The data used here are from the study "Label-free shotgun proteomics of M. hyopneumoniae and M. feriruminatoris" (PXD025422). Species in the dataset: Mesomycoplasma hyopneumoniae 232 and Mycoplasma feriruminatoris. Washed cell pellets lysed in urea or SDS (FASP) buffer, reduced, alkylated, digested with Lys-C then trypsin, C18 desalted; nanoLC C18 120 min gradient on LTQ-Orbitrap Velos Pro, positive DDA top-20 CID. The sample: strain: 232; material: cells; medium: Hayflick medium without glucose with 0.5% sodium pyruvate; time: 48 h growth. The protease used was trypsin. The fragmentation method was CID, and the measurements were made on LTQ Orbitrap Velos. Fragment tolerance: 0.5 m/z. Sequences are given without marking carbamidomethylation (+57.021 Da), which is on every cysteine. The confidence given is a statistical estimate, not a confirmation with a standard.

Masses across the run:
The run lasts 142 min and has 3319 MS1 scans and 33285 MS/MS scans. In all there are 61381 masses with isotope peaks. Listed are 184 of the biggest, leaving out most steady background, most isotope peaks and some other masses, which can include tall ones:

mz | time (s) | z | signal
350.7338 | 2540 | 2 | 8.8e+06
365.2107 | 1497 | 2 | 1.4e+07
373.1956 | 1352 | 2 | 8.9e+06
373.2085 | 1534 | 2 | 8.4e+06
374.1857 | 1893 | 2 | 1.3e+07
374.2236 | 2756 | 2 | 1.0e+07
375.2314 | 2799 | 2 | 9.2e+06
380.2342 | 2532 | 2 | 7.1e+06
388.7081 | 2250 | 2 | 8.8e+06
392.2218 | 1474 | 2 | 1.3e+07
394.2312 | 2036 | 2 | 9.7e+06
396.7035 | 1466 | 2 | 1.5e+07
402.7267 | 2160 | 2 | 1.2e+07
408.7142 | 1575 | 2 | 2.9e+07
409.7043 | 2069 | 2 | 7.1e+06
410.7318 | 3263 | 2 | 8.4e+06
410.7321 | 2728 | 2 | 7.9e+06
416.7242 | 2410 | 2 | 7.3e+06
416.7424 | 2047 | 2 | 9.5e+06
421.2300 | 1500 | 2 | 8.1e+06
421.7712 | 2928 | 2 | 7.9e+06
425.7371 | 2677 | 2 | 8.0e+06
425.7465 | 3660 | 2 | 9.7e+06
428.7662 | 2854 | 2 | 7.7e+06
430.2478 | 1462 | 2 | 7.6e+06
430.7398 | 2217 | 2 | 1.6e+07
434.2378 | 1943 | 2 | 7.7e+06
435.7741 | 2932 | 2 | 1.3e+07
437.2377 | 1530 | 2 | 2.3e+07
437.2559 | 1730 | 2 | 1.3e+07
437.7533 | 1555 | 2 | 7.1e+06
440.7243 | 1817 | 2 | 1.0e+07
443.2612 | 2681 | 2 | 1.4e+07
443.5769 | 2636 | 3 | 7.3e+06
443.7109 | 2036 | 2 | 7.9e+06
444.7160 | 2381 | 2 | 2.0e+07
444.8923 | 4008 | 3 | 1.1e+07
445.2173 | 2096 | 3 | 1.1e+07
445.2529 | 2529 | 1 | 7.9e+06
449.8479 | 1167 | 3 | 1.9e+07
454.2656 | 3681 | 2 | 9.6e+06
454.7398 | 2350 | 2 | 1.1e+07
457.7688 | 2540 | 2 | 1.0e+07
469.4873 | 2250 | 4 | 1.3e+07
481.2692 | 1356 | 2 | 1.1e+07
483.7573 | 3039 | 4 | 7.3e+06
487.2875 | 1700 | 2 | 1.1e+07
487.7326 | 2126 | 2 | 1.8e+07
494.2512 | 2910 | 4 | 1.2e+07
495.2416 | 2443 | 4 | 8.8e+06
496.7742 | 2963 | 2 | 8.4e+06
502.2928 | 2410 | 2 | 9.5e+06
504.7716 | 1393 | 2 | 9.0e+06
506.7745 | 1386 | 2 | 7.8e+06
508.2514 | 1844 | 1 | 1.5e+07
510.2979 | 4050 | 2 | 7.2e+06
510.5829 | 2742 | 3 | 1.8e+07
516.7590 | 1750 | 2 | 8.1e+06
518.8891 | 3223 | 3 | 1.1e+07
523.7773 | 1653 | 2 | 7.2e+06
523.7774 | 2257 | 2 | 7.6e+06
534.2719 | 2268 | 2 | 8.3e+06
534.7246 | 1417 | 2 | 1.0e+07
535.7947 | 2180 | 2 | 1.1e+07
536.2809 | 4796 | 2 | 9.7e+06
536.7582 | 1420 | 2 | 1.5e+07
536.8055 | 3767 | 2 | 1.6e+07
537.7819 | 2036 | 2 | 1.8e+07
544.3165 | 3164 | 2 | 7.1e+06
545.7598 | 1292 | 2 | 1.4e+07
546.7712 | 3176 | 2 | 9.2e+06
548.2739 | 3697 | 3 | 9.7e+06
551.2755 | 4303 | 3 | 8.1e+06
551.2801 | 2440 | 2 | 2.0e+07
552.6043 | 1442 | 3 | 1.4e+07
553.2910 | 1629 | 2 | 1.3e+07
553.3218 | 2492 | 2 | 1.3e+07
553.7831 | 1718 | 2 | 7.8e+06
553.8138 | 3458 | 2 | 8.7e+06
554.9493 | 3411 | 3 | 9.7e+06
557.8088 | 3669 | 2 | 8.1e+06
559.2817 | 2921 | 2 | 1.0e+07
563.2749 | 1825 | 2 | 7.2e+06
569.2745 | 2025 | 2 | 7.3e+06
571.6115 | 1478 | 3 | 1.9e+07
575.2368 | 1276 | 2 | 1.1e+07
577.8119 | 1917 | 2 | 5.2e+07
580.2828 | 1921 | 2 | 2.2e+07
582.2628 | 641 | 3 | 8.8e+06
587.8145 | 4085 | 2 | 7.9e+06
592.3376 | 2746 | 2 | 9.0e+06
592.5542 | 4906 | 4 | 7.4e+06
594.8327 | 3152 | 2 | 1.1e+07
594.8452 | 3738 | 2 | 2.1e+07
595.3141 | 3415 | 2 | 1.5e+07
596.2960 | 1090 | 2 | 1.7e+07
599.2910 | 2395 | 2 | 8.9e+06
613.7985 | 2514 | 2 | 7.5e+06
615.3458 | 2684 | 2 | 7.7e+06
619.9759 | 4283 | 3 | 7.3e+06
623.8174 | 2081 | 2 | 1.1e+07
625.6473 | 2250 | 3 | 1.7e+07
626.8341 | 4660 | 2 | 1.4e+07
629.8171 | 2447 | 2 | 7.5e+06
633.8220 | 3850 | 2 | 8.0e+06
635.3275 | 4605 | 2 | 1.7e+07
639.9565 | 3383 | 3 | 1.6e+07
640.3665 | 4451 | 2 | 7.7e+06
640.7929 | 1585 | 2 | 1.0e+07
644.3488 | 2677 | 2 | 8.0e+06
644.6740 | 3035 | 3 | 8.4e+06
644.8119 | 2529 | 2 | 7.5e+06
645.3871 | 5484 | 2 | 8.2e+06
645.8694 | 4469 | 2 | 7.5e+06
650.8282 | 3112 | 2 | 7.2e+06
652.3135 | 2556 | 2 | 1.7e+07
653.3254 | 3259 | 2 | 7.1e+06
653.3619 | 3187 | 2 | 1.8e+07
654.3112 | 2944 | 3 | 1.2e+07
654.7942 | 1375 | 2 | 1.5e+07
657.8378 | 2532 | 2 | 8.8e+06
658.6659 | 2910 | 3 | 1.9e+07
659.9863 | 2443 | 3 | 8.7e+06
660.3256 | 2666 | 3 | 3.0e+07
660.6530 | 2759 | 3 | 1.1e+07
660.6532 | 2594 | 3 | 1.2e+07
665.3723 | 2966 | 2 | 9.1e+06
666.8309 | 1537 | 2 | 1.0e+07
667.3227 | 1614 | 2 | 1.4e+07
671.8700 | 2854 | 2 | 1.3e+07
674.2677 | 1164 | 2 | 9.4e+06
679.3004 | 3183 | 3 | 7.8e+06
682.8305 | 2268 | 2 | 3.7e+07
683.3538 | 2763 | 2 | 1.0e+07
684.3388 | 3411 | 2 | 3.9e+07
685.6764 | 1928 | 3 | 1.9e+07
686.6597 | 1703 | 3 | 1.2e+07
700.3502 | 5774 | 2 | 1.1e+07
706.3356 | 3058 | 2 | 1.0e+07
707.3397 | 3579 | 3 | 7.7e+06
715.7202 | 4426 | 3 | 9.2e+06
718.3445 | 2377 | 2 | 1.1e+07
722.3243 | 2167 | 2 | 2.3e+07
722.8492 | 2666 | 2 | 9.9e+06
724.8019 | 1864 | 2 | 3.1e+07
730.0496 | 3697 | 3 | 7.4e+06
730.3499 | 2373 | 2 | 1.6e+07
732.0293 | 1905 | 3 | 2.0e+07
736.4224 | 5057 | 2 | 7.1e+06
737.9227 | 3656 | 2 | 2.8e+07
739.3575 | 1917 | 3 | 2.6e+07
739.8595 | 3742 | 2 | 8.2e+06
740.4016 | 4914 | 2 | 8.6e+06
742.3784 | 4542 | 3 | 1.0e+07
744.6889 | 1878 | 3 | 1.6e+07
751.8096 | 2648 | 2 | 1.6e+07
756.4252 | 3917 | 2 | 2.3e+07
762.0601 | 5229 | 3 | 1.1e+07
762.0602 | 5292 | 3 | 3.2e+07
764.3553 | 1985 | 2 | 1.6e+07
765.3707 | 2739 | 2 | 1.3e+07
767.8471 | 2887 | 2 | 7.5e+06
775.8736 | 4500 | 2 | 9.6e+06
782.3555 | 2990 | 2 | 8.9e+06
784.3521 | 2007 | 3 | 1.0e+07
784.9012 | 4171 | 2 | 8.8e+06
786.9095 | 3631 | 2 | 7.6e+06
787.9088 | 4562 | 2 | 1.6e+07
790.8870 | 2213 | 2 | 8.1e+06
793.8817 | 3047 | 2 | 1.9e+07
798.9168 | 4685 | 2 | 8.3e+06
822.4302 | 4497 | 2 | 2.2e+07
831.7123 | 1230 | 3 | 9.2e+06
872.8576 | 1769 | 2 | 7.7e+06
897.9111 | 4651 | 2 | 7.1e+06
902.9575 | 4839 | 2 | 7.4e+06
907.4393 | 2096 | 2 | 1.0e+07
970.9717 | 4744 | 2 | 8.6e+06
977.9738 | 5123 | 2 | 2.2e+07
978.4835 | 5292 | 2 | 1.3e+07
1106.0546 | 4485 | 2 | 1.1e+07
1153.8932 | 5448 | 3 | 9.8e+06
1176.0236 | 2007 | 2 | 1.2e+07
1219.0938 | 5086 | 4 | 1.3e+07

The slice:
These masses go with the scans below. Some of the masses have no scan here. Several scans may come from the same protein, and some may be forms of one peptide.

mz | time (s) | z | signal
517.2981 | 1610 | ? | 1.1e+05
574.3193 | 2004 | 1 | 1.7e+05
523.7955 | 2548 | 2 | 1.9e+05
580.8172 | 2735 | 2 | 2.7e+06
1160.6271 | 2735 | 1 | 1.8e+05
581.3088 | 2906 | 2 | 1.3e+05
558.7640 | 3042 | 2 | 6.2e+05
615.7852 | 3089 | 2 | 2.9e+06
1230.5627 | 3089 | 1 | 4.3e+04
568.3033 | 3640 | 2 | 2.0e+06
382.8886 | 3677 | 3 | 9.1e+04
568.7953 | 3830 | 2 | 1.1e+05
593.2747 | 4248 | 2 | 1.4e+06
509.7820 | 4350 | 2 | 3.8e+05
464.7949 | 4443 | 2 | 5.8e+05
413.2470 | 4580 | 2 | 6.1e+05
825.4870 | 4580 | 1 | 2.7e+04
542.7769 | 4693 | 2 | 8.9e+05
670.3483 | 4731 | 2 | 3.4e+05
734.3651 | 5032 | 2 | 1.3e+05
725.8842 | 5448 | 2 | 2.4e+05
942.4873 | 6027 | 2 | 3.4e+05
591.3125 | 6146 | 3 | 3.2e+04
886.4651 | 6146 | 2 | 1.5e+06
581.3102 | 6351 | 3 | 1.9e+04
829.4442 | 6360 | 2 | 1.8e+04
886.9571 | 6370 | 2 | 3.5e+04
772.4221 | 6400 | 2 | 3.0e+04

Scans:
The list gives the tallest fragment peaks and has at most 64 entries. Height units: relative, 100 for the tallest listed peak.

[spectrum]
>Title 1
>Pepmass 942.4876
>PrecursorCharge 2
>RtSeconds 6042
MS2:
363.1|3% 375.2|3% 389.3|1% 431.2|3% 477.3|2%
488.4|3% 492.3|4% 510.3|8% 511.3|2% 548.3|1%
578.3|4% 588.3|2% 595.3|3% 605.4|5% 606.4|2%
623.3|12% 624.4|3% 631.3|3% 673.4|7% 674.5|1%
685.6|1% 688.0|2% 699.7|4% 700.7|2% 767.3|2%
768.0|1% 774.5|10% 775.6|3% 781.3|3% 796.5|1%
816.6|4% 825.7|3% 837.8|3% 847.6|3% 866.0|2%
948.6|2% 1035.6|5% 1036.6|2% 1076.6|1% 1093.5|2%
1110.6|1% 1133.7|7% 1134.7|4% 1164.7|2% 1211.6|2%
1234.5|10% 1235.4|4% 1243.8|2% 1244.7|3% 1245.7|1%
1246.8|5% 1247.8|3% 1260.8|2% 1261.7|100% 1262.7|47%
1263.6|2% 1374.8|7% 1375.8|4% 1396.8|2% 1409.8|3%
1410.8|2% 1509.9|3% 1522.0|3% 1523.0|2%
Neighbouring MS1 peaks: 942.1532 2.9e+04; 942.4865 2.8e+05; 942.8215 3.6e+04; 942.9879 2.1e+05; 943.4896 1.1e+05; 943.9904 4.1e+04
Proposed peptide: SFQFLPENFTGQISLR (prob. 0.99)
Protein: Lppt protein (mhp384, Q600S0, Mesomycoplasma hyopneumoniae)
Fragment annotation:
m/z 1261.7: y11
m/z 1262.7: y11 13C
m/z 623.3: b5
m/z 774.5: y7
m/z 510.3: b4
m/z 1374.8: y12
m/z 673.4: y6
m/z 605.4: b5-H2O
m/z 1035.6: y9
m/z 492.3: b4-H2O
m/z 1375.8: y12 13C
m/z 1244.7: y11-NH3
m/z 1522.0: y13
m/z 375.2: y3
m/z 631.3: y11²⁺
m/z 363.1: b3
m/z 595.3: a5
m/z 624.4: b5 13C
m/z 1509.9: b13
m/z 488.4: y4
m/z 775.6: y7 13C
m/z 688.0: y12²⁺
m/z 1523.0: y13 13C
m/z 1164.7: y10
m/z 1036.6: y9 13C
m/z 1093.5: b9-NH3
m/z 1396.8: b12
m/z 511.3: b4 13C
m/z 1211.6: b10
m/z 674.5: y6 13C
m/z 1245.7: y11-NH3 13C
m/z 1110.6: b9

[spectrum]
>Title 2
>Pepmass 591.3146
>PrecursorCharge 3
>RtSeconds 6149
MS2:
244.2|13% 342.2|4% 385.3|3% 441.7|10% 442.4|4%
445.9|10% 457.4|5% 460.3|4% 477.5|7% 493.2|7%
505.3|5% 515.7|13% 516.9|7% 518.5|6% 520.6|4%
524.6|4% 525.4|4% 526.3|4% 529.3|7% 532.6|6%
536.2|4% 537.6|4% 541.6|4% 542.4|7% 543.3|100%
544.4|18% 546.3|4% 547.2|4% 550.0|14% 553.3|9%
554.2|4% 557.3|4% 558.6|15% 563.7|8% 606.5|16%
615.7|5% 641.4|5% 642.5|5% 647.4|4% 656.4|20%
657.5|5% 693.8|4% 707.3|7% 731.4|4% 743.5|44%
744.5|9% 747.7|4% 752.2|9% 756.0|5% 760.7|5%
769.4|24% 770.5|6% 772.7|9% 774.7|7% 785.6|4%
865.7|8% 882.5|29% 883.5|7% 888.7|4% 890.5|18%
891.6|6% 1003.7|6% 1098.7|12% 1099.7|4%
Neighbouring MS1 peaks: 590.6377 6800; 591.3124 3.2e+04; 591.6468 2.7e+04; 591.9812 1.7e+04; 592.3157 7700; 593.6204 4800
Proposed peptide: NNLDIAQLFSLPSDPK (prob. 0.99)
Protein: Lppt protein (mhp384, Q600S0, Mesomycoplasma hyopneumoniae)
Fragment annotation:
m/z 543.3: y5
m/z 743.5: y7
m/z 882.5: b8
m/z 769.4: b7
m/z 656.4: y6
m/z 544.4: y5 13C
m/z 890.5: y8
m/z 606.5: b11-H2O²⁺
m/z 550.0: b10-H2O²⁺
m/z 515.7: b9²⁺
m/z 244.2: y2
m/z 1098.7: b10-H2O
m/z 445.9: y8²⁺
m/z 441.7: b8²⁺
m/z 744.5: y7 13C
m/z 772.7: y14²⁺
m/z 553.3: b5-NH3
m/z 883.5: b8 13C
m/z 891.6: y8 13C
m/z 770.5: b7 13C
m/z 1003.7: y9
m/z 457.4: b4
m/z 657.5: y6 13C
m/z 641.4: b6
m/z 1099.7: b10-H2O 13C
m/z 526.3: y5-NH3
m/z 554.2: b5-NH3 13C

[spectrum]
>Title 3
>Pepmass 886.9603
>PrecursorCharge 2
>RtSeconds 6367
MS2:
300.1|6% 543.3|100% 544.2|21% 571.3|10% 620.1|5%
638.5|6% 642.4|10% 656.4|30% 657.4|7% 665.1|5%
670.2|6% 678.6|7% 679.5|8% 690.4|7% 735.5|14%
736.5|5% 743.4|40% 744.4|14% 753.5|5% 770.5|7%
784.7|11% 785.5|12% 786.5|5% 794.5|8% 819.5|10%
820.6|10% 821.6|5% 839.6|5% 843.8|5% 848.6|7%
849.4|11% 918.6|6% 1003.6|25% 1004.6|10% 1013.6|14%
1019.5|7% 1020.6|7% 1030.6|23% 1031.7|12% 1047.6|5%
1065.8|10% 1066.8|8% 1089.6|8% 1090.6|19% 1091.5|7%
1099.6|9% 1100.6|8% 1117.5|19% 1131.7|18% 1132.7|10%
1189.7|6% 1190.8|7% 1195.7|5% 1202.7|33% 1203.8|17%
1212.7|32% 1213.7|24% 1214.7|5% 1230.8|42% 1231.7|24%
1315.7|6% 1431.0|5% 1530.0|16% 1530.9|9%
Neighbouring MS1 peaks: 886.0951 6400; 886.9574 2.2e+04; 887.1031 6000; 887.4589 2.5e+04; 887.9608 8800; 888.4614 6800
Proposed peptide: NN[Deamidated]LDIAQLFSLPSDPK (prob. 0.50) / N[Deamidated]NLDIAQLFSLPSDPK (prob. 0.50)
Protein: Lppt protein (mhp384, Q600S0, Mesomycoplasma hyopneumoniae)
Fragment annotation under the best match:
m/z 543.3: y5
m/z 1230.8: b11
m/z 743.4: y7
m/z 1202.7: y11
m/z 1212.7: b11-H2O
m/z 656.4: y6
m/z 1003.6: y9
m/z 1231.7: b11 13C
m/z 1030.6: b9
m/z 544.2: y5 13C
m/z 1117.5: b10
m/z 1131.7: y10
m/z 1203.8: y11 13C
m/z 744.4: y7 13C
m/z 1013.6: b9-NH3
m/z 1031.7: b9 13C
m/z 1004.6: y9 13C
m/z 571.3: b5
m/z 642.4: b6
m/z 1132.7: y10 13C
m/z 1099.6: b10-H2O
m/z 1089.6: a10
m/z 770.5: b7
m/z 657.4: y6 13C
m/z 638.5: y6-H2O
m/z 1315.7: y12
m/z 753.5: b7-NH3
m/z 1431.0: y13

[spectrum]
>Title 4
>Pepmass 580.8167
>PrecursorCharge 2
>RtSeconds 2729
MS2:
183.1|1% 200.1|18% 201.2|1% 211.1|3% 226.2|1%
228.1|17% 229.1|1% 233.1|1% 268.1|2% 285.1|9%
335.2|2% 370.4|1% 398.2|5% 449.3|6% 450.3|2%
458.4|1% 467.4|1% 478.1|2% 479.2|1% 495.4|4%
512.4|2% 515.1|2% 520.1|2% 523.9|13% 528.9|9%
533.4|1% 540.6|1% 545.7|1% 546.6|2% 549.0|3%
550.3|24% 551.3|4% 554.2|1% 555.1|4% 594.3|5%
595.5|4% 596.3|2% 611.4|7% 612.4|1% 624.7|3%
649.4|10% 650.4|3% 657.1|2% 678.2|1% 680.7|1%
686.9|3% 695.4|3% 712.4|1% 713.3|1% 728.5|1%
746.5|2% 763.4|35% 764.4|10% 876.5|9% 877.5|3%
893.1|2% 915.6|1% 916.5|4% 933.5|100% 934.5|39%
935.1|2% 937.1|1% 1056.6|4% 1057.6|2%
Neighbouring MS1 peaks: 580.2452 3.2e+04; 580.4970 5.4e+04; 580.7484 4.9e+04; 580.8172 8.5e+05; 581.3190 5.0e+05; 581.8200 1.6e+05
Proposed peptide: NIGLNVTNTSK (prob. 0.99)
Protein: Lppt protein (mhp384, Q600S0, Mesomycoplasma hyopneumoniae)
Fragment annotation:
m/z 933.5: y9
m/z 934.5: y9 13C
m/z 763.4: y7
m/z 550.3: y5
m/z 200.1: a2
m/z 228.1: b2
m/z 523.9: y10²⁺
m/z 649.4: y6
m/z 764.4: y7 13C
m/z 285.1: b3
m/z 876.5: y8
m/z 611.4: b6
m/z 449.3: y4
m/z 398.2: b4
m/z 594.3: b6-NH3
m/z 551.3: y5 13C
m/z 916.5: y9-NH3
m/z 495.4: b5-NH3
m/z 211.1: b2-NH3
m/z 695.4: b7-NH3
m/z 877.5: y8 13C
m/z 650.4: y6 13C
m/z 335.2: y3
m/z 450.3: y4 13C
m/z 612.4: b6 13C

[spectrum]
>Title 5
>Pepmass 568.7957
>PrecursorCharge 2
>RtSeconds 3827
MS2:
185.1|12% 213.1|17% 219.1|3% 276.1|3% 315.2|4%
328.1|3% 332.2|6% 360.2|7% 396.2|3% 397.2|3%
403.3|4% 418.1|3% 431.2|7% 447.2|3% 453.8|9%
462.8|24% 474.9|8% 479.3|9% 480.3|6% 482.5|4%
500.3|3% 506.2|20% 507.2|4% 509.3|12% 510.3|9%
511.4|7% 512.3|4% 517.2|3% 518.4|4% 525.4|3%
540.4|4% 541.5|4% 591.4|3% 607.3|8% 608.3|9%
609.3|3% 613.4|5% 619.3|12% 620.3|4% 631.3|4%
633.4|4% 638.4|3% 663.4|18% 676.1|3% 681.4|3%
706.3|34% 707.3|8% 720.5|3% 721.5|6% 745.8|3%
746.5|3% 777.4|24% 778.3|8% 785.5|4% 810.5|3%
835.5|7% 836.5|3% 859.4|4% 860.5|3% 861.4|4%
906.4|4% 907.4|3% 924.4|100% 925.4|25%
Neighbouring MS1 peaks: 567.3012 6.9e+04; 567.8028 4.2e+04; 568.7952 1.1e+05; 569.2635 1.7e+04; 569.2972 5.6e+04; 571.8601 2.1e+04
Proposed peptide: LVFASIN[Deamidated]DEK (prob. 0.98)
Protein: Lppt protein (mhp384, Q600S0, Mesomycoplasma hyopneumoniae)
Fragment annotation:
m/z 924.4: y8
m/z 706.3: y6
m/z 925.4: y8 13C
m/z 462.8: y8²⁺
m/z 777.4: y7
m/z 506.2: y4
m/z 213.1: b2
m/z 185.1: a2
m/z 619.3: y5
m/z 453.8: y8-H2O²⁺
m/z 707.3: y6 13C
m/z 778.3: y7 13C
m/z 360.2: b3
m/z 431.2: b4
m/z 332.2: a3
m/z 613.4: b6-H2O
m/z 518.4: b5
m/z 620.3: y5 13C
m/z 906.4: y8-H2O
m/z 507.2: y4 13C
m/z 861.4: b8
m/z 403.3: a4
m/z 631.3: b6
m/z 276.1: y2
m/z 500.3: b5-H2O
m/z 746.5: b7

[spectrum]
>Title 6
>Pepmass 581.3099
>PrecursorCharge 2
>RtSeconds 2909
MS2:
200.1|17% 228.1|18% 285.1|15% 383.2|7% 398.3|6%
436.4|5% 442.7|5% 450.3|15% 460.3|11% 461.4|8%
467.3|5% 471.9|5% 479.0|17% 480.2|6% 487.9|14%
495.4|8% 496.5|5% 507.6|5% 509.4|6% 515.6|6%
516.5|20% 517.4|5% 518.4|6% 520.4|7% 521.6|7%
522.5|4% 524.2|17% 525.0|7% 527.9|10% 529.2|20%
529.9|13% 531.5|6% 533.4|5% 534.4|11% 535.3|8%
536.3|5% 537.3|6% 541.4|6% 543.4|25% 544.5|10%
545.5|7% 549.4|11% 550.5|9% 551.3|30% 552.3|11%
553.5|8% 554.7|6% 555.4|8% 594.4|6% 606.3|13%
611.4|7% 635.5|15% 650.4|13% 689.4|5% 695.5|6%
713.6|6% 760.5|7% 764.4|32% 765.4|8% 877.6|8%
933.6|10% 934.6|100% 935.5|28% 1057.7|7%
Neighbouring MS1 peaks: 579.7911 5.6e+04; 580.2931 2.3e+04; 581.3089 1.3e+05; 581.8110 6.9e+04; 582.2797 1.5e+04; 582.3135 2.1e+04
Compared with scan 4, the neutral mass is about 0.99 Da heavier. Recurring here: scan 4's b2, b3, b4 and b6.
Proposed peptide: NIGLNVTN[Deamidated]TSK (prob. 0.90)
Protein: Lppt protein (mhp384, Q600S0, Mesomycoplasma hyopneumoniae)
Fragment annotation:
m/z 934.6: y9
m/z 764.4: y7
m/z 551.3: y5
m/z 935.5: y9 13C
m/z 228.1: b2
m/z 200.1: a2
m/z 285.1: b3
m/z 450.3: y4
m/z 650.4: y6
m/z 552.3: y5 13C
m/z 495.4: b5-NH3
m/z 765.4: y7 13C
m/z 877.6: y8
m/z 611.4: b6
m/z 695.5: b7-NH3
m/z 398.3: b4
m/z 594.4: b6-NH3
m/z 533.4: y5-H2O

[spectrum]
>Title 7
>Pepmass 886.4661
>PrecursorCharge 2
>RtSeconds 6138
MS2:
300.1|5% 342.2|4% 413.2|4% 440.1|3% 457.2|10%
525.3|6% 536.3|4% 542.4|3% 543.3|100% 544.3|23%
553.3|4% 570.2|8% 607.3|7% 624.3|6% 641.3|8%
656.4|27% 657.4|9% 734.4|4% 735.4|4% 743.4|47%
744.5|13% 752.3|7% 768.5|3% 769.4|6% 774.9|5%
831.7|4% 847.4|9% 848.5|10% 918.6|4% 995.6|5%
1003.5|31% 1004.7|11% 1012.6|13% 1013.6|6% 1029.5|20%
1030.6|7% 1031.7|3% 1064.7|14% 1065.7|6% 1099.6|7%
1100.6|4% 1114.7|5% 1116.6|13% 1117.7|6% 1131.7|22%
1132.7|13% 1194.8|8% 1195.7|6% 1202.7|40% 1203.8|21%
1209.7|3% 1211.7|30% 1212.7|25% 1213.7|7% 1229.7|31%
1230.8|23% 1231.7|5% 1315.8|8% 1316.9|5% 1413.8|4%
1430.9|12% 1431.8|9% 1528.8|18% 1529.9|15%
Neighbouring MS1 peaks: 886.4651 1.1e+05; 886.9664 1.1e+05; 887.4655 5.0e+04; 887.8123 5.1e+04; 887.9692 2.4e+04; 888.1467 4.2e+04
The same neutral mass as scan 2, in a different charge state and at about the same time. Recurring here: that scan's b4, b6, b7, y5, y6, y7 and y9.
Proposed peptide: NNLDIAQLFSLPSDPK (prob. 0.99)
Protein: Lppt protein (mhp384, Q600S0, Mesomycoplasma hyopneumoniae)
Fragment annotation:
m/z 543.3: y5
m/z 743.4: y7
m/z 1202.7: y11
m/z 1229.7: b11
m/z 1003.5: y9
m/z 1211.7: b11-H2O
m/z 656.4: y6
m/z 1230.8: b11 13C
m/z 544.3: y5 13C
m/z 1131.7: y10
m/z 1203.8: y11 13C
m/z 1029.5: b9
m/z 1528.8: b14
m/z 1529.9: b14 13C
m/z 1132.7: y10 13C
m/z 1012.6: b9-NH3
m/z 744.5: y7 13C
m/z 1116.6: b10
m/z 1430.9: y13
m/z 1004.7: y9 13C
m/z 457.2: b4
m/z 1431.8: y13 13C
m/z 657.4: y6 13C
m/z 1315.8: y12
m/z 641.3: b6
m/z 570.2: b5
m/z 752.3: b7-NH3
m/z 1030.6: b9 13C
m/z 1099.6: b10-NH3
m/z 624.3: b6-NH3
m/z 525.3: y5-H2O
m/z 1117.7: b10 13C
m/z 1013.6: b9-NH3 13C
m/z 769.4: b7
m/z 1316.9: y12 13C
m/z 1114.7: y10-NH3
m/z 1413.8: b13
m/z 553.3: b5-NH3
m/z 1100.6: b10-NH3 13C
m/z 440.1: b4-NH3
m/z 542.4: a5

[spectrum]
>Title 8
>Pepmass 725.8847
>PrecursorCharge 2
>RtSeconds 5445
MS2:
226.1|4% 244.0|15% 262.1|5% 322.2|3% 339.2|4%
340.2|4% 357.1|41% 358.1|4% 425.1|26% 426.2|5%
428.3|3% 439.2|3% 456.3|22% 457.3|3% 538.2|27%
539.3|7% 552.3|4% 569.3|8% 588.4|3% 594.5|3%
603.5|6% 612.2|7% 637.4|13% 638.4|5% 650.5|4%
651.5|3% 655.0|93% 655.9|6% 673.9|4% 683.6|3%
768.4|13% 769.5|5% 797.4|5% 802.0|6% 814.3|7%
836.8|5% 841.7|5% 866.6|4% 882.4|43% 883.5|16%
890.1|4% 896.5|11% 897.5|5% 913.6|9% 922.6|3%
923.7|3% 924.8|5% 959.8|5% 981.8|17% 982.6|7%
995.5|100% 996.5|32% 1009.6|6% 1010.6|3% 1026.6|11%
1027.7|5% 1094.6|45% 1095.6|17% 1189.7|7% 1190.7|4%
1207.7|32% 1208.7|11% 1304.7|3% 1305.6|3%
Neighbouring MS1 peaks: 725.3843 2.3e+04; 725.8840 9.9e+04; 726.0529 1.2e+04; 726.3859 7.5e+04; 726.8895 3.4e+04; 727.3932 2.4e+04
Proposed peptide: NELVLNMVLYDK (prob. 0.99)
Protein: Lppt protein (mhp384, Q600S0, Mesomycoplasma hyopneumoniae)
Fragment annotation:
m/z 995.5: y8
m/z 1094.6: y9
m/z 882.4: y7
m/z 357.1: b3
m/z 996.5: y8 13C
m/z 1207.7: y10
m/z 538.2: y4
m/z 425.1: y3
m/z 456.3: b4
m/z 1095.6: y9 13C
m/z 883.5: y7 13C
m/z 244.0: b2
m/z 768.4: y6
m/z 637.4: y5
m/z 1208.7: y10 13C
m/z 1026.6: b9
m/z 896.5: b8-NH3
m/z 913.6: b8
m/z 569.3: b5
m/z 814.3: b7
m/z 539.3: y4 13C
m/z 1009.6: b9-NH3
m/z 638.4: y5 13C
m/z 1027.7: b9 13C
m/z 262.1: y2
m/z 769.5: y6 13C
m/z 797.4: b7-NH3
m/z 897.5: b8-NH3 13C
m/z 426.2: y3 13C
m/z 340.2: b3-NH3
m/z 358.1: b3 13C
m/z 226.1: b2-H2O
m/z 339.2: b3-H2O
m/z 552.3: b5-NH3
m/z 457.3: b4 13C
m/z 1304.7: b11
m/z 1010.6: b9-NH3 13C
m/z 439.2: b4-NH3
m/z 428.3: a4
m/z 1305.6: b11 13C

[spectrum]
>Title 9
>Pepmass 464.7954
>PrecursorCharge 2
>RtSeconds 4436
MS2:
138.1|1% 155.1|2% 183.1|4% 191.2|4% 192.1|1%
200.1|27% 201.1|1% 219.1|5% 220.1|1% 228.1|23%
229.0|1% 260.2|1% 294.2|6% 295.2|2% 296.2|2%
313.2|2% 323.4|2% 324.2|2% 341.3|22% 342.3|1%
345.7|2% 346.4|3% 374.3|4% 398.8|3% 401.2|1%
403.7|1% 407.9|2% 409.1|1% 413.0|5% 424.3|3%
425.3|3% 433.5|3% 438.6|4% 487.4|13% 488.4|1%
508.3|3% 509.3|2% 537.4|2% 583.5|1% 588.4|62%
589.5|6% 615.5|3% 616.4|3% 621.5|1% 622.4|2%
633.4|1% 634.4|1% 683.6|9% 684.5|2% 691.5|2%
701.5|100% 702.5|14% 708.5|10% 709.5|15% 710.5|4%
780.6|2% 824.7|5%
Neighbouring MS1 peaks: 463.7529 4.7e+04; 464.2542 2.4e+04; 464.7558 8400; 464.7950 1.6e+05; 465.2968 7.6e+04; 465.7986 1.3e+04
Proposed peptide: NLLTINLK (prob. 0.99)
Protein: Lppt protein (mhp384, Q600S0, Mesomycoplasma hyopneumoniae)
Fragment annotation:
m/z 701.5: y6
m/z 588.4: y5
m/z 200.1: a2
m/z 228.1: b2
m/z 341.3: b3
m/z 702.5: y6 13C
m/z 487.4: y4
m/z 683.6: y6-H2O
m/z 589.5: y5 13C
m/z 374.3: y3
m/z 425.3: b4-NH3
m/z 424.3: b4-H2O
m/z 323.4: b3-H2O
m/z 488.4: y4 13C

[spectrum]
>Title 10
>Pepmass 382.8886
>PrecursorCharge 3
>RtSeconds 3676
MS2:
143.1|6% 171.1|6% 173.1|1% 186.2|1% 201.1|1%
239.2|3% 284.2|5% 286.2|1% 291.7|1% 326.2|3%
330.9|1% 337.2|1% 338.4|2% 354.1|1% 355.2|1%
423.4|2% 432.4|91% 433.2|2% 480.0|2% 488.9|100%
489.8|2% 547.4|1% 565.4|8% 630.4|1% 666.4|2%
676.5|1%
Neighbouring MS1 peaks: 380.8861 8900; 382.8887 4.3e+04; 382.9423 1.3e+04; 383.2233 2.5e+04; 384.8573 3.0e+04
Proposed peptide: GLIPNFETKK (prob. 0.80) / something unlisted (prob. 0.20)
Protein: Lppt protein (mhp384, Q600S0, Mesomycoplasma hyopneumoniae), if the peptide is right
Fragment annotation:
m/z 488.9: y8²⁺
m/z 432.4: y7²⁺
m/z 143.1: a2
m/z 171.1: b2
m/z 284.2: b3
m/z 239.2: b5-H2O²⁺
m/z 423.4: y7-H2O²⁺

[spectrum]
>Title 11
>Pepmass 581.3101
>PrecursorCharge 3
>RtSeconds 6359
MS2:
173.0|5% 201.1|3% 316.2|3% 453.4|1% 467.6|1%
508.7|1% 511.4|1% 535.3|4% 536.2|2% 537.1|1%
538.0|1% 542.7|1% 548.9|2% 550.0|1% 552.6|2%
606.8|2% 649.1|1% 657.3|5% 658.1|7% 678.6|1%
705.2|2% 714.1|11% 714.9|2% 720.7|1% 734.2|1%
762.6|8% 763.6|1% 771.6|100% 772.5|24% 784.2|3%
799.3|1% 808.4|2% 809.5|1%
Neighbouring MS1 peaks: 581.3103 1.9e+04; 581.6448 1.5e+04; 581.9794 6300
Proposed peptide: SLDLTKFESWFIQK (prob. 0.99)
Protein: Lppt protein (mhp384, Q600S0, Mesomycoplasma hyopneumoniae)
Fragment annotation:
m/z 771.6: y12²⁺
m/z 714.1: y11²⁺
m/z 657.3: y10²⁺
m/z 173.0: a2
m/z 535.3: y4
m/z 201.1: b2
m/z 316.2: b3
m/z 808.4: y6
m/z 809.5: y6 13C

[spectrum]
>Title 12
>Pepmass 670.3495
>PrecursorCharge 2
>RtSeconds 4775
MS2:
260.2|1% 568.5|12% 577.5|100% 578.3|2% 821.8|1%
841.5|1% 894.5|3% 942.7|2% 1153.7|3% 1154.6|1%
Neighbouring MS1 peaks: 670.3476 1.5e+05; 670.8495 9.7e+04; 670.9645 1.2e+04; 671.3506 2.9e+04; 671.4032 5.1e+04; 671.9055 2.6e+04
Proposed peptide: SVPNTTFFADIK (prob. 0.90)
Protein: Lppt protein (mhp384, Q600S0, Mesomycoplasma hyopneumoniae)
Fragment annotation:
m/z 577.5: y10²⁺
m/z 568.5: y10-H2O²⁺
m/z 1153.7: y10
m/z 894.5: b8
m/z 260.2: y2
m/z 1154.6: y10 13C
m/z 841.5: y7

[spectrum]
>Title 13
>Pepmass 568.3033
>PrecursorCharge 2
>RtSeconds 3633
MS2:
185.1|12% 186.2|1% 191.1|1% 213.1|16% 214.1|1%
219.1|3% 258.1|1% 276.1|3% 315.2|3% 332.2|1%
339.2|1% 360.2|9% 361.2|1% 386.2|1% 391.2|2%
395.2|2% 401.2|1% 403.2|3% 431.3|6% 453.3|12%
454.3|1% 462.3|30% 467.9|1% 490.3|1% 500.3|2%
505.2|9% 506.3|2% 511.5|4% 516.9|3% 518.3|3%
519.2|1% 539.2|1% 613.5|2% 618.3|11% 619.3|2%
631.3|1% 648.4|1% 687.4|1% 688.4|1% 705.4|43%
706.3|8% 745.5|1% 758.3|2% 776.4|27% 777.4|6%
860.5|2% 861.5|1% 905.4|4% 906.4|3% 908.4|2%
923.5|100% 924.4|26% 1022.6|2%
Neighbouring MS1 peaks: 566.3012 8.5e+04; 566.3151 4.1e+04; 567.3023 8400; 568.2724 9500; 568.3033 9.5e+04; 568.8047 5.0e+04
Relative to scan 5, the neutral mass is about 0.98 Da lighter. Shared peaks include that scan's b2, b3, b4, b5, b6 and y2.
Proposed peptide: LVFASINDEK (prob. 0.99)
Protein: Lppt protein (mhp384, Q600S0, Mesomycoplasma hyopneumoniae)
Fragment annotation:
m/z 923.5: y8
m/z 705.4: y6
m/z 462.3: y8²⁺
m/z 776.4: y7
m/z 924.4: y8 13C
m/z 213.1: b2
m/z 185.1: a2
m/z 453.3: y8-H2O²⁺
m/z 618.3: y5
m/z 505.2: y4
m/z 360.2: b3
m/z 706.3: y6 13C
m/z 777.4: y7 13C
m/z 431.3: b4
m/z 905.4: y8-H2O
m/z 403.2: a4
m/z 518.3: b5
m/z 276.1: y2
m/z 613.5: b6-H2O
m/z 619.3: y5 13C
m/z 500.3: b5-H2O
m/z 391.2: y3
m/z 860.5: b8
m/z 506.3: y4 13C
m/z 745.5: b7
m/z 519.2: b5 13C
m/z 631.3: b6
m/z 861.5: b8 13C
m/z 361.2: b3 13C

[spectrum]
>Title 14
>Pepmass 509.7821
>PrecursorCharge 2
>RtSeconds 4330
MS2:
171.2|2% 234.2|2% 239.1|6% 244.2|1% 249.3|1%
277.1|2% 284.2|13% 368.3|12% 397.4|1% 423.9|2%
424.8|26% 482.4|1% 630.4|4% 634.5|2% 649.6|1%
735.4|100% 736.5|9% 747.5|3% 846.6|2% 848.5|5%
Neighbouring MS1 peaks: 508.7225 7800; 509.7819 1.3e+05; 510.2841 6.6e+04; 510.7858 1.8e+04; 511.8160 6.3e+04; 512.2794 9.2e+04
Proposed peptide: GLIPNFETK (prob. 0.90)
Protein: Lppt protein (mhp384, Q600S0, Mesomycoplasma hyopneumoniae)
Fragment annotation:
m/z 735.4: y6
m/z 424.8: y7²⁺
m/z 284.2: b3
m/z 368.3: y6²⁺
m/z 736.5: y6 13C
m/z 848.5: y7
m/z 171.2: b2

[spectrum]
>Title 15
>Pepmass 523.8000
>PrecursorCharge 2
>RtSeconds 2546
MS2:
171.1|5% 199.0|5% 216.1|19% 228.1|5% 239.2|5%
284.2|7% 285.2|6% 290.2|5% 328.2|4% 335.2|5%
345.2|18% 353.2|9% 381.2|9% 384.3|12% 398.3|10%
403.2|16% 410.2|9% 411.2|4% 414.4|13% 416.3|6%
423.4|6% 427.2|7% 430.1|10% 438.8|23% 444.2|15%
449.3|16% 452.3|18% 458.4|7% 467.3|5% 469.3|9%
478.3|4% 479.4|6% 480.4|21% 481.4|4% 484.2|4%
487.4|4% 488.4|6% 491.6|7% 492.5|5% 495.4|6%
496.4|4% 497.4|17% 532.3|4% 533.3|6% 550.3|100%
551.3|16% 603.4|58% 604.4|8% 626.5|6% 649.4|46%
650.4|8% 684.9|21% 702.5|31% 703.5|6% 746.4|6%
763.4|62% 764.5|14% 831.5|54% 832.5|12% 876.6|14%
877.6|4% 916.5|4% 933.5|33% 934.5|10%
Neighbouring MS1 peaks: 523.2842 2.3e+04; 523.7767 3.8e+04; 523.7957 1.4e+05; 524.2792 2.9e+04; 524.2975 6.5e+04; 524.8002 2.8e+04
Against scan 4, the neutral mass is about 114.03 Da lighter. Recurring here: that scan's y3, y4, y5, y6, y7, y8 and y9. Shifted by that mass, divided by the ion's charge: scan 4's b3 to 171.1 (b2 here), b4 to 284.2 (b3 here), b6 to 497.4 (b5 here), y10²⁺ to 467.3 (y9²⁺ here).
Proposed peptide: IGLNVTNTSK (prob. 0.90)
Protein: Lppt protein (mhp384, Q600S0, Mesomycoplasma hyopneumoniae)
Fragment annotation:
m/z 550.3: y5
m/z 763.4: y7
m/z 649.4: y6
m/z 933.5: y9
m/z 438.8: y8²⁺
m/z 480.4: b5-NH3
m/z 216.1: y2-H2O
m/z 497.4: b5
m/z 449.3: y4
m/z 551.3: y5 13C
m/z 764.5: y7 13C
m/z 876.6: y8
m/z 934.5: y9 13C
m/z 398.3: b4
m/z 469.3: a5
m/z 381.2: b4-NH3
m/z 650.4: y6 13C
m/z 284.2: b3
m/z 533.3: y5-NH3
m/z 746.4: y7-NH3
m/z 479.4: b5-H2O
m/z 171.1: b2
m/z 467.3: y9²⁺
m/z 335.2: y3
m/z 916.5: y9-NH3
m/z 481.4: b5-NH3 13C
m/z 877.6: y8 13C
m/z 532.3: y5-H2O

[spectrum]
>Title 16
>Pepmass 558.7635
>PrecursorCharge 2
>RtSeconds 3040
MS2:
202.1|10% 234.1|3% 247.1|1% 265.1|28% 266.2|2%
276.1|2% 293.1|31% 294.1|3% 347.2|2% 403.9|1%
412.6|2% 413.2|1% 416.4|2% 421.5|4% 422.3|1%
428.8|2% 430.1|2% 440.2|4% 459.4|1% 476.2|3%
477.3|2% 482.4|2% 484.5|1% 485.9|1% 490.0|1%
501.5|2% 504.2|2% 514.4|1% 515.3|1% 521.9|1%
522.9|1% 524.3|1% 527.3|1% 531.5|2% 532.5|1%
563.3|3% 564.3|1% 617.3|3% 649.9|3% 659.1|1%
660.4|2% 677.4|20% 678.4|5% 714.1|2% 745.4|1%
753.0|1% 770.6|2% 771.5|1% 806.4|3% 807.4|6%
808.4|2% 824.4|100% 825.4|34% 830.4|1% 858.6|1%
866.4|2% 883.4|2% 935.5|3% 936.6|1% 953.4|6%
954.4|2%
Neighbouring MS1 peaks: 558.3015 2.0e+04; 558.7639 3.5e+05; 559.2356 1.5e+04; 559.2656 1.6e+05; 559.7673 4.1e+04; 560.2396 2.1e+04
Proposed peptide: YEFNSEISK (prob. 0.99)
Protein: Lppt protein (mhp384, Q600S0, Mesomycoplasma hyopneumoniae)
Fragment annotation:
m/z 824.4: y7
m/z 825.4: y7 13C
m/z 293.1: b2
m/z 265.1: a2
m/z 677.4: y6
m/z 807.4: y7-NH3
m/z 678.4: y6 13C
m/z 440.2: b3
m/z 234.1: y2
m/z 476.2: y4
m/z 806.4: y7-H2O
m/z 563.3: y5
m/z 935.5: y8-H2O
m/z 808.4: y7-NH3 13C
m/z 564.3: y5 13C
m/z 936.6: y8-H2O 13C

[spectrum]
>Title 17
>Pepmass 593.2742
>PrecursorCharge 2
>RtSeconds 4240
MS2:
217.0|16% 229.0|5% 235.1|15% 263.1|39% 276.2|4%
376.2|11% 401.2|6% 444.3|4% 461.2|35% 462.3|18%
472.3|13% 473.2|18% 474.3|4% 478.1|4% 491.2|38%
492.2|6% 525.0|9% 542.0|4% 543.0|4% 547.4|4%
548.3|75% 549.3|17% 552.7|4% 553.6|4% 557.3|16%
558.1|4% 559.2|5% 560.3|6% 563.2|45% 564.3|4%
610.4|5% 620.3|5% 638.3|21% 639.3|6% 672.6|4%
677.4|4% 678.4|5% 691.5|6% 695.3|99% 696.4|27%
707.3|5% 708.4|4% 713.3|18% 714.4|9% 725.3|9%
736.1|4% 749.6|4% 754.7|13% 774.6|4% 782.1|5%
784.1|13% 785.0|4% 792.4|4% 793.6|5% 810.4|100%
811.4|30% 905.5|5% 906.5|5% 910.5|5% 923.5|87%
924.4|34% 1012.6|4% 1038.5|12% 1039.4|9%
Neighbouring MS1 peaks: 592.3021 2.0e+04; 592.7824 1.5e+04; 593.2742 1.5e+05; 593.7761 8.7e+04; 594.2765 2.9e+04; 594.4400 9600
Proposed peptide: FDLDFSGQEK (prob. 0.99)
Protein: Lppt protein (mhp384, Q600S0, Mesomycoplasma hyopneumoniae)
Fragment annotation:
m/z 810.4: y7
m/z 695.3: y6
m/z 923.5: y8
m/z 548.3: y5
m/z 263.1: b2
m/z 491.2: b4
m/z 461.2: y4
m/z 924.4: y8 13C
m/z 811.4: y7 13C
m/z 696.4: y6 13C
m/z 638.3: b5
m/z 473.2: b4-H2O
m/z 549.3: y5 13C
m/z 235.1: a2
m/z 1038.5: y9
m/z 376.2: b3
m/z 725.3: b6
m/z 639.3: b5 13C
m/z 492.2: b4 13C
m/z 905.5: y8-H2O
m/z 620.3: b5-H2O
m/z 707.3: b6-H2O
m/z 910.5: b8
m/z 678.4: y6-NH3
m/z 444.3: y4-NH3
m/z 276.2: y2
m/z 792.4: y7-H2O
m/z 474.3: b4-H2O 13C
m/z 677.4: y6-H2O

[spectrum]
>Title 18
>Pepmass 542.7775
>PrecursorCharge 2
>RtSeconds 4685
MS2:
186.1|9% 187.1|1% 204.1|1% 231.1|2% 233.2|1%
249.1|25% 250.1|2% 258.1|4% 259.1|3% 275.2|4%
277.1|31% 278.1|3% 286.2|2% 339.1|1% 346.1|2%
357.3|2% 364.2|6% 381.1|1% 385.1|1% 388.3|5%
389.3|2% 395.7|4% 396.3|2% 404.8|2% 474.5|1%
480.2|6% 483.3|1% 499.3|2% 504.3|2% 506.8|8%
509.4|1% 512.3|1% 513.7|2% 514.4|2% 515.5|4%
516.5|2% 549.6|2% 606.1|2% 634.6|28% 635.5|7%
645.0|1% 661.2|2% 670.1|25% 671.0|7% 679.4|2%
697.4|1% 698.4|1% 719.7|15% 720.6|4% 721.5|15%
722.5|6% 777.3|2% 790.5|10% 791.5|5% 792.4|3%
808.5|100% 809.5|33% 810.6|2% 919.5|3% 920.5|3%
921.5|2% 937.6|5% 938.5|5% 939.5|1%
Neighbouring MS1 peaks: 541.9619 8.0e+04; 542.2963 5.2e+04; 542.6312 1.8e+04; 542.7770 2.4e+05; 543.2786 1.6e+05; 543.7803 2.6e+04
Proposed peptide: FESWFIQK (prob. 0.99)
Protein: Lppt protein (mhp384, Q600S0, Mesomycoplasma hyopneumoniae)
Fragment annotation:
m/z 808.5: y6
m/z 809.5: y6 13C
m/z 277.1: b2
m/z 249.1: a2
m/z 721.5: y5
m/z 790.5: y6-H2O
m/z 722.5: y5 13C
m/z 364.2: b3
m/z 388.3: y3
m/z 937.6: y7
m/z 938.5: b7
m/z 258.1: y2-NH3
m/z 275.2: y2
m/z 919.5: y7-H2O
m/z 346.1: b3-H2O
m/z 389.3: y3 13C
m/z 939.5: b7 13C

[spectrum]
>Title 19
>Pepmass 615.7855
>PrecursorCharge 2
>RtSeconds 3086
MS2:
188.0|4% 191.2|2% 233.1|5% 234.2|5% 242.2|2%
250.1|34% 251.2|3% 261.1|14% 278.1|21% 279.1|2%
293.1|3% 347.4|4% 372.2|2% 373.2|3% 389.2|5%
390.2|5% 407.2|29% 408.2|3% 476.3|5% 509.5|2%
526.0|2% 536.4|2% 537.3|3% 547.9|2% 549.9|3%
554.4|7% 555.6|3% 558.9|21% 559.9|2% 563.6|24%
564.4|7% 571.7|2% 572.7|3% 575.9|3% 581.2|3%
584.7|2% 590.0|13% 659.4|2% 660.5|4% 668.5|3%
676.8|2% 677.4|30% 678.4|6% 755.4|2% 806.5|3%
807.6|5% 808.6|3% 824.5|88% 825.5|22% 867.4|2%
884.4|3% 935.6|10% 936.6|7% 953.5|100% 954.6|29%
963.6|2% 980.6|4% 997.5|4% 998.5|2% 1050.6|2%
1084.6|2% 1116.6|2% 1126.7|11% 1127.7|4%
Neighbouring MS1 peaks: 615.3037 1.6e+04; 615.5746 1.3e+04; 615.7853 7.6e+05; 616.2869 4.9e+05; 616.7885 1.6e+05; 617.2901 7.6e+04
Compared with scan 16, the neutral mass is about 114.04 Da heavier. The peaks in common include scan 16's y2, y4, y6 and y7. Moved by the same mass: scan 16's b2 to 407.2 (b3 here), b3 to 554.4 (b4 here).
Proposed peptide: NYEFNSEISK (prob. 0.99)
Protein: Lppt protein (mhp384, Q600S0, Mesomycoplasma hyopneumoniae)
Fragment annotation:
m/z 953.5: y8
m/z 824.5: y7
m/z 250.1: a2
m/z 677.4: y6
m/z 407.2: b3
m/z 954.6: y8 13C
m/z 825.5: y7 13C
m/z 558.9: y9²⁺
m/z 278.1: b2
m/z 261.1: b2-NH3
m/z 935.6: y8-H2O
m/z 554.4: b4
m/z 678.4: y6 13C
m/z 234.2: y2
m/z 476.3: y4
m/z 390.2: b3-NH3
m/z 389.2: b3-H2O
m/z 997.5: b8
m/z 347.4: y3
m/z 660.5: y6-NH3
m/z 555.6: b4 13C
m/z 408.2: b3 13C
m/z 884.4: b7
m/z 537.3: b4-NH3
m/z 668.5: b5
m/z 806.5: y7-H2O
m/z 755.4: b6
m/z 998.5: b8 13C
m/z 536.4: b4-H2O
m/z 1084.6: b9
m/z 659.4: y6-H2O
m/z 867.4: b7-NH3

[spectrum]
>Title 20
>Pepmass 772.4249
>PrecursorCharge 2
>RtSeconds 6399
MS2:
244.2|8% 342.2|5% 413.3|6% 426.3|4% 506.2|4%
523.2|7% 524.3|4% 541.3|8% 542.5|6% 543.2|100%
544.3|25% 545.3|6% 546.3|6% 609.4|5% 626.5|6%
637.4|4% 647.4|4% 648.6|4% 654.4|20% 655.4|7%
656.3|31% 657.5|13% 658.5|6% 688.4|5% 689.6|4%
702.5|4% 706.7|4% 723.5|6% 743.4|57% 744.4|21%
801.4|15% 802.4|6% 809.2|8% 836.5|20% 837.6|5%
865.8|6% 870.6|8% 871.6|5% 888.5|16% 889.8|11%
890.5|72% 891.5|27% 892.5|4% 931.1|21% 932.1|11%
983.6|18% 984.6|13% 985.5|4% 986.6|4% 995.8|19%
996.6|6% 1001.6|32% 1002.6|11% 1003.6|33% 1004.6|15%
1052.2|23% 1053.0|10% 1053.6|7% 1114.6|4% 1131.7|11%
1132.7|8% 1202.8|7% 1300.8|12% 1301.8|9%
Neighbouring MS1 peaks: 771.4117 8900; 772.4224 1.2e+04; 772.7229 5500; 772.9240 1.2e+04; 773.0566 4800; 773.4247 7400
Compared with scan 7, this peptide measures about 228.08 Da lighter. Recurring here: scan 7's y5, y6, y7, y9, y10 and y11. Moved by the same mass: scan 7's b6 to 413.3 (b4 here), b7 to 541.3 (b5 here), b9 to 801.4 (b7 here), b10 to 888.5 (b8 here), b11 to 1001.6 (b9 here).
Proposed peptide: LDIAQLFSLPSDPK (prob. 0.99)
Protein: Lppt protein (mhp384, Q600S0, Mesomycoplasma hyopneumoniae)
Fragment annotation:
m/z 543.2: y5
m/z 890.5: y8
m/z 743.4: y7
m/z 1003.6: y9
m/z 1001.6: b9
m/z 656.3: y6
m/z 891.5: y8 13C
m/z 544.3: y5 13C
m/z 744.4: y7 13C
m/z 654.4: b6
m/z 983.6: b9-H2O
m/z 888.5: b8
m/z 801.4: b7
m/z 1004.6: y9 13C
m/z 657.5: y6 13C
m/z 1300.8: b12
m/z 1002.6: b9 13C
m/z 1131.7: y10
m/z 1301.8: b12 13C
m/z 870.6: b8-H2O
m/z 244.2: y2
m/z 541.3: b5
m/z 1132.7: y10 13C
m/z 1202.8: y11
m/z 655.4: b6 13C
m/z 802.4: b7 13C
m/z 413.3: b4
m/z 626.5: a6
m/z 1114.6: y10-NH3
m/z 637.4: b6-NH3

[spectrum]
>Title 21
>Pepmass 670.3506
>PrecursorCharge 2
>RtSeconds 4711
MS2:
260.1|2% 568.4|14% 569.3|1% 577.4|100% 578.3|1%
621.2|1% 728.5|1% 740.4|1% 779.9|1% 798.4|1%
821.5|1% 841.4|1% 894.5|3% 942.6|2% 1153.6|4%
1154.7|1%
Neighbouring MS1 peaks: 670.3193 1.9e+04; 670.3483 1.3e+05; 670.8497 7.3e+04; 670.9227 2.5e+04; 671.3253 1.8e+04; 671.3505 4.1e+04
The same precursor as scan 12. Recurring here: that scan's b8, y10 and y10²⁺.
Proposed peptide: SVPNTTFFADIK (prob. 0.95)
Protein: Lppt protein (mhp384, Q600S0, Mesomycoplasma hyopneumoniae)
Fragment annotation:
m/z 577.4: y10²⁺
m/z 568.4: y10-H2O²⁺
m/z 1153.6: y10
m/z 894.5: b8
m/z 1154.7: y10 13C

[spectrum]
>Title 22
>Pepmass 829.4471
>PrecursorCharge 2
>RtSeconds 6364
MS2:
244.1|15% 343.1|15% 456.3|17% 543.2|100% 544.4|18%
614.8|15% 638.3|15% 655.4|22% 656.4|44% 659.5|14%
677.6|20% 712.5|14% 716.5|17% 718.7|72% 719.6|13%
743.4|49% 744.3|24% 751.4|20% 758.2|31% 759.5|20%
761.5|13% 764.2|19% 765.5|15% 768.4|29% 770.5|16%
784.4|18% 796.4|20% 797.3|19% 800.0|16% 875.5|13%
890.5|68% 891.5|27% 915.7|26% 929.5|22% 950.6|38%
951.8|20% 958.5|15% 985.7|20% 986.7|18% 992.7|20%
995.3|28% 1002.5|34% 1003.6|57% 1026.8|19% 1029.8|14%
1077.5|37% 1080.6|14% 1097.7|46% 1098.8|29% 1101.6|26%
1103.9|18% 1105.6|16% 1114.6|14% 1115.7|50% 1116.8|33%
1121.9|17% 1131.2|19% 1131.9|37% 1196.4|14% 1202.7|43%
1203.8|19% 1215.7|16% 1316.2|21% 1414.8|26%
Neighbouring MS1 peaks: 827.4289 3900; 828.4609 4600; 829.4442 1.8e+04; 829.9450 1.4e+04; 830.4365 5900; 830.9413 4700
Compared with scan 7, this peptide measures about 114.04 Da lighter. The peaks in common include that scan's y5, y6, y7, y9, y10 and y11. Moved by the same mass: scan 7's b4 to 343.1 (b3 here), b5 to 456.3 (b4 here), b7 to 655.4 (b6 here), b9 to 915.7 (b8 here), b10 to 1002.5 (b9 here).
Proposed peptide: NLDIAQLFSLPSDPK (prob. 0.99)
Protein: Lppt protein (mhp384, Q600S0, Mesomycoplasma hyopneumoniae)
Fragment annotation:
m/z 543.2: y5
m/z 890.5: y8
m/z 1003.6: y9
m/z 1115.7: b10
m/z 743.4: y7
m/z 1097.7: b10-H2O
m/z 656.4: y6
m/z 1202.7: y11
m/z 1131.9: y10
m/z 1002.5: b9
m/z 1116.8: b10 13C
m/z 1098.8: b10-H2O 13C
m/z 768.4: b7
m/z 891.5: y8 13C
m/z 915.7: b8
m/z 1414.8: b13
m/z 744.3: y7 13C
m/z 655.4: b6
m/z 751.4: b7-NH3
m/z 1203.8: y11 13C
m/z 544.4: y5 13C
m/z 456.3: b4
m/z 343.1: b3
m/z 244.1: y2
m/z 638.3: b6-NH3
m/z 1114.6: y10-NH3

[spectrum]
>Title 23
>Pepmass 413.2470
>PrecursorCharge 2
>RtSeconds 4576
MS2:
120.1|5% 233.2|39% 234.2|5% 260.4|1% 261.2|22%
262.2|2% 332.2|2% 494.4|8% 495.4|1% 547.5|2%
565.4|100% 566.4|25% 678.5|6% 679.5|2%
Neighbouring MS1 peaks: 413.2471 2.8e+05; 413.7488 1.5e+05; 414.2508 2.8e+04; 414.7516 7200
Proposed peptide: FLASFLK (prob. 0.99)
Protein: Lppt protein (mhp384, Q600S0, Mesomycoplasma hyopneumoniae)
Fragment annotation:
m/z 565.4: y5
m/z 233.2: a2
m/z 566.4: b5
m/z 261.2: b2
m/z 494.4: y4
m/z 678.5: y6
m/z 679.5: b6
m/z 332.2: b3
m/z 547.5: y5-H2O
m/z 495.4: y4 13C
m/z 260.4: y2

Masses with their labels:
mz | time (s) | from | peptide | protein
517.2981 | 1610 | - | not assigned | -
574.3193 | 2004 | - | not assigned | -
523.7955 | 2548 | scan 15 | IGLNVTNTSK | mhp384
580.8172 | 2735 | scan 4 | NIGLNVTNTSK | mhp384
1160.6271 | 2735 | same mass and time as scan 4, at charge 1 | NIGLNVTNTSK | mhp384
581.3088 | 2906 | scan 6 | NIGLNVTN[Deamidated]TSK | mhp384
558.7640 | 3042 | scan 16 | YEFNSEISK | mhp384
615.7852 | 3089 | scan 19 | NYEFNSEISK | mhp384
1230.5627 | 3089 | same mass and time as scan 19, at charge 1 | NYEFNSEISK | mhp384
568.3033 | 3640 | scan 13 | LVFASINDEK | mhp384
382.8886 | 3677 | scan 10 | GLIPNFETKK (uncertain) | mhp384, if the peptide is right
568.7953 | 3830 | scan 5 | LVFASIN[Deamidated]DEK | mhp384
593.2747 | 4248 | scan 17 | FDLDFSGQEK | mhp384
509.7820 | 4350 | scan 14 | GLIPNFETK | mhp384
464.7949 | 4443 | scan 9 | NLLTINLK | mhp384
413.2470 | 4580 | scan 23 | FLASFLK | mhp384
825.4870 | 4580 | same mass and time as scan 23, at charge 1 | FLASFLK | mhp384
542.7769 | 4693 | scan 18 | FESWFIQK | mhp384
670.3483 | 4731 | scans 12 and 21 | SVPNTTFFADIK | mhp384
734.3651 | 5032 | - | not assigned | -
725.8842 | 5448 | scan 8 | NELVLNMVLYDK | mhp384
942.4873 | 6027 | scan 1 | SFQFLPENFTGQISLR | mhp384
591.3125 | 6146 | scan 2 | NNLDIAQLFSLPSDPK | mhp384
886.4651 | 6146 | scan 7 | NNLDIAQLFSLPSDPK | mhp384
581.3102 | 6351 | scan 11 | SLDLTKFESWFIQK | mhp384
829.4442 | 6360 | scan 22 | NLDIAQLFSLPSDPK | mhp384
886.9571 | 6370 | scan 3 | NN[Deamidated]LDIAQLFSLPSDPK (site uncertain) | mhp384
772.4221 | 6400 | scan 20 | LDIAQLFSLPSDPK | mhp384

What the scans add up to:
- Scans 1, 2, 3, 4, 5, 6, 7, 8, 9, 11, 12, 13, 14, 15, 16, 17, 18, 19, 20, 21, 22 and 23: 17 peptides of Lppt protein (mhp384, Q600S0, Mesomycoplasma hyopneumoniae). These scans cover residues 138-148, 156-181, 253-274, 300-316, 321-371 and 388-395 of its 957 residues. Scan 10 may belong here too.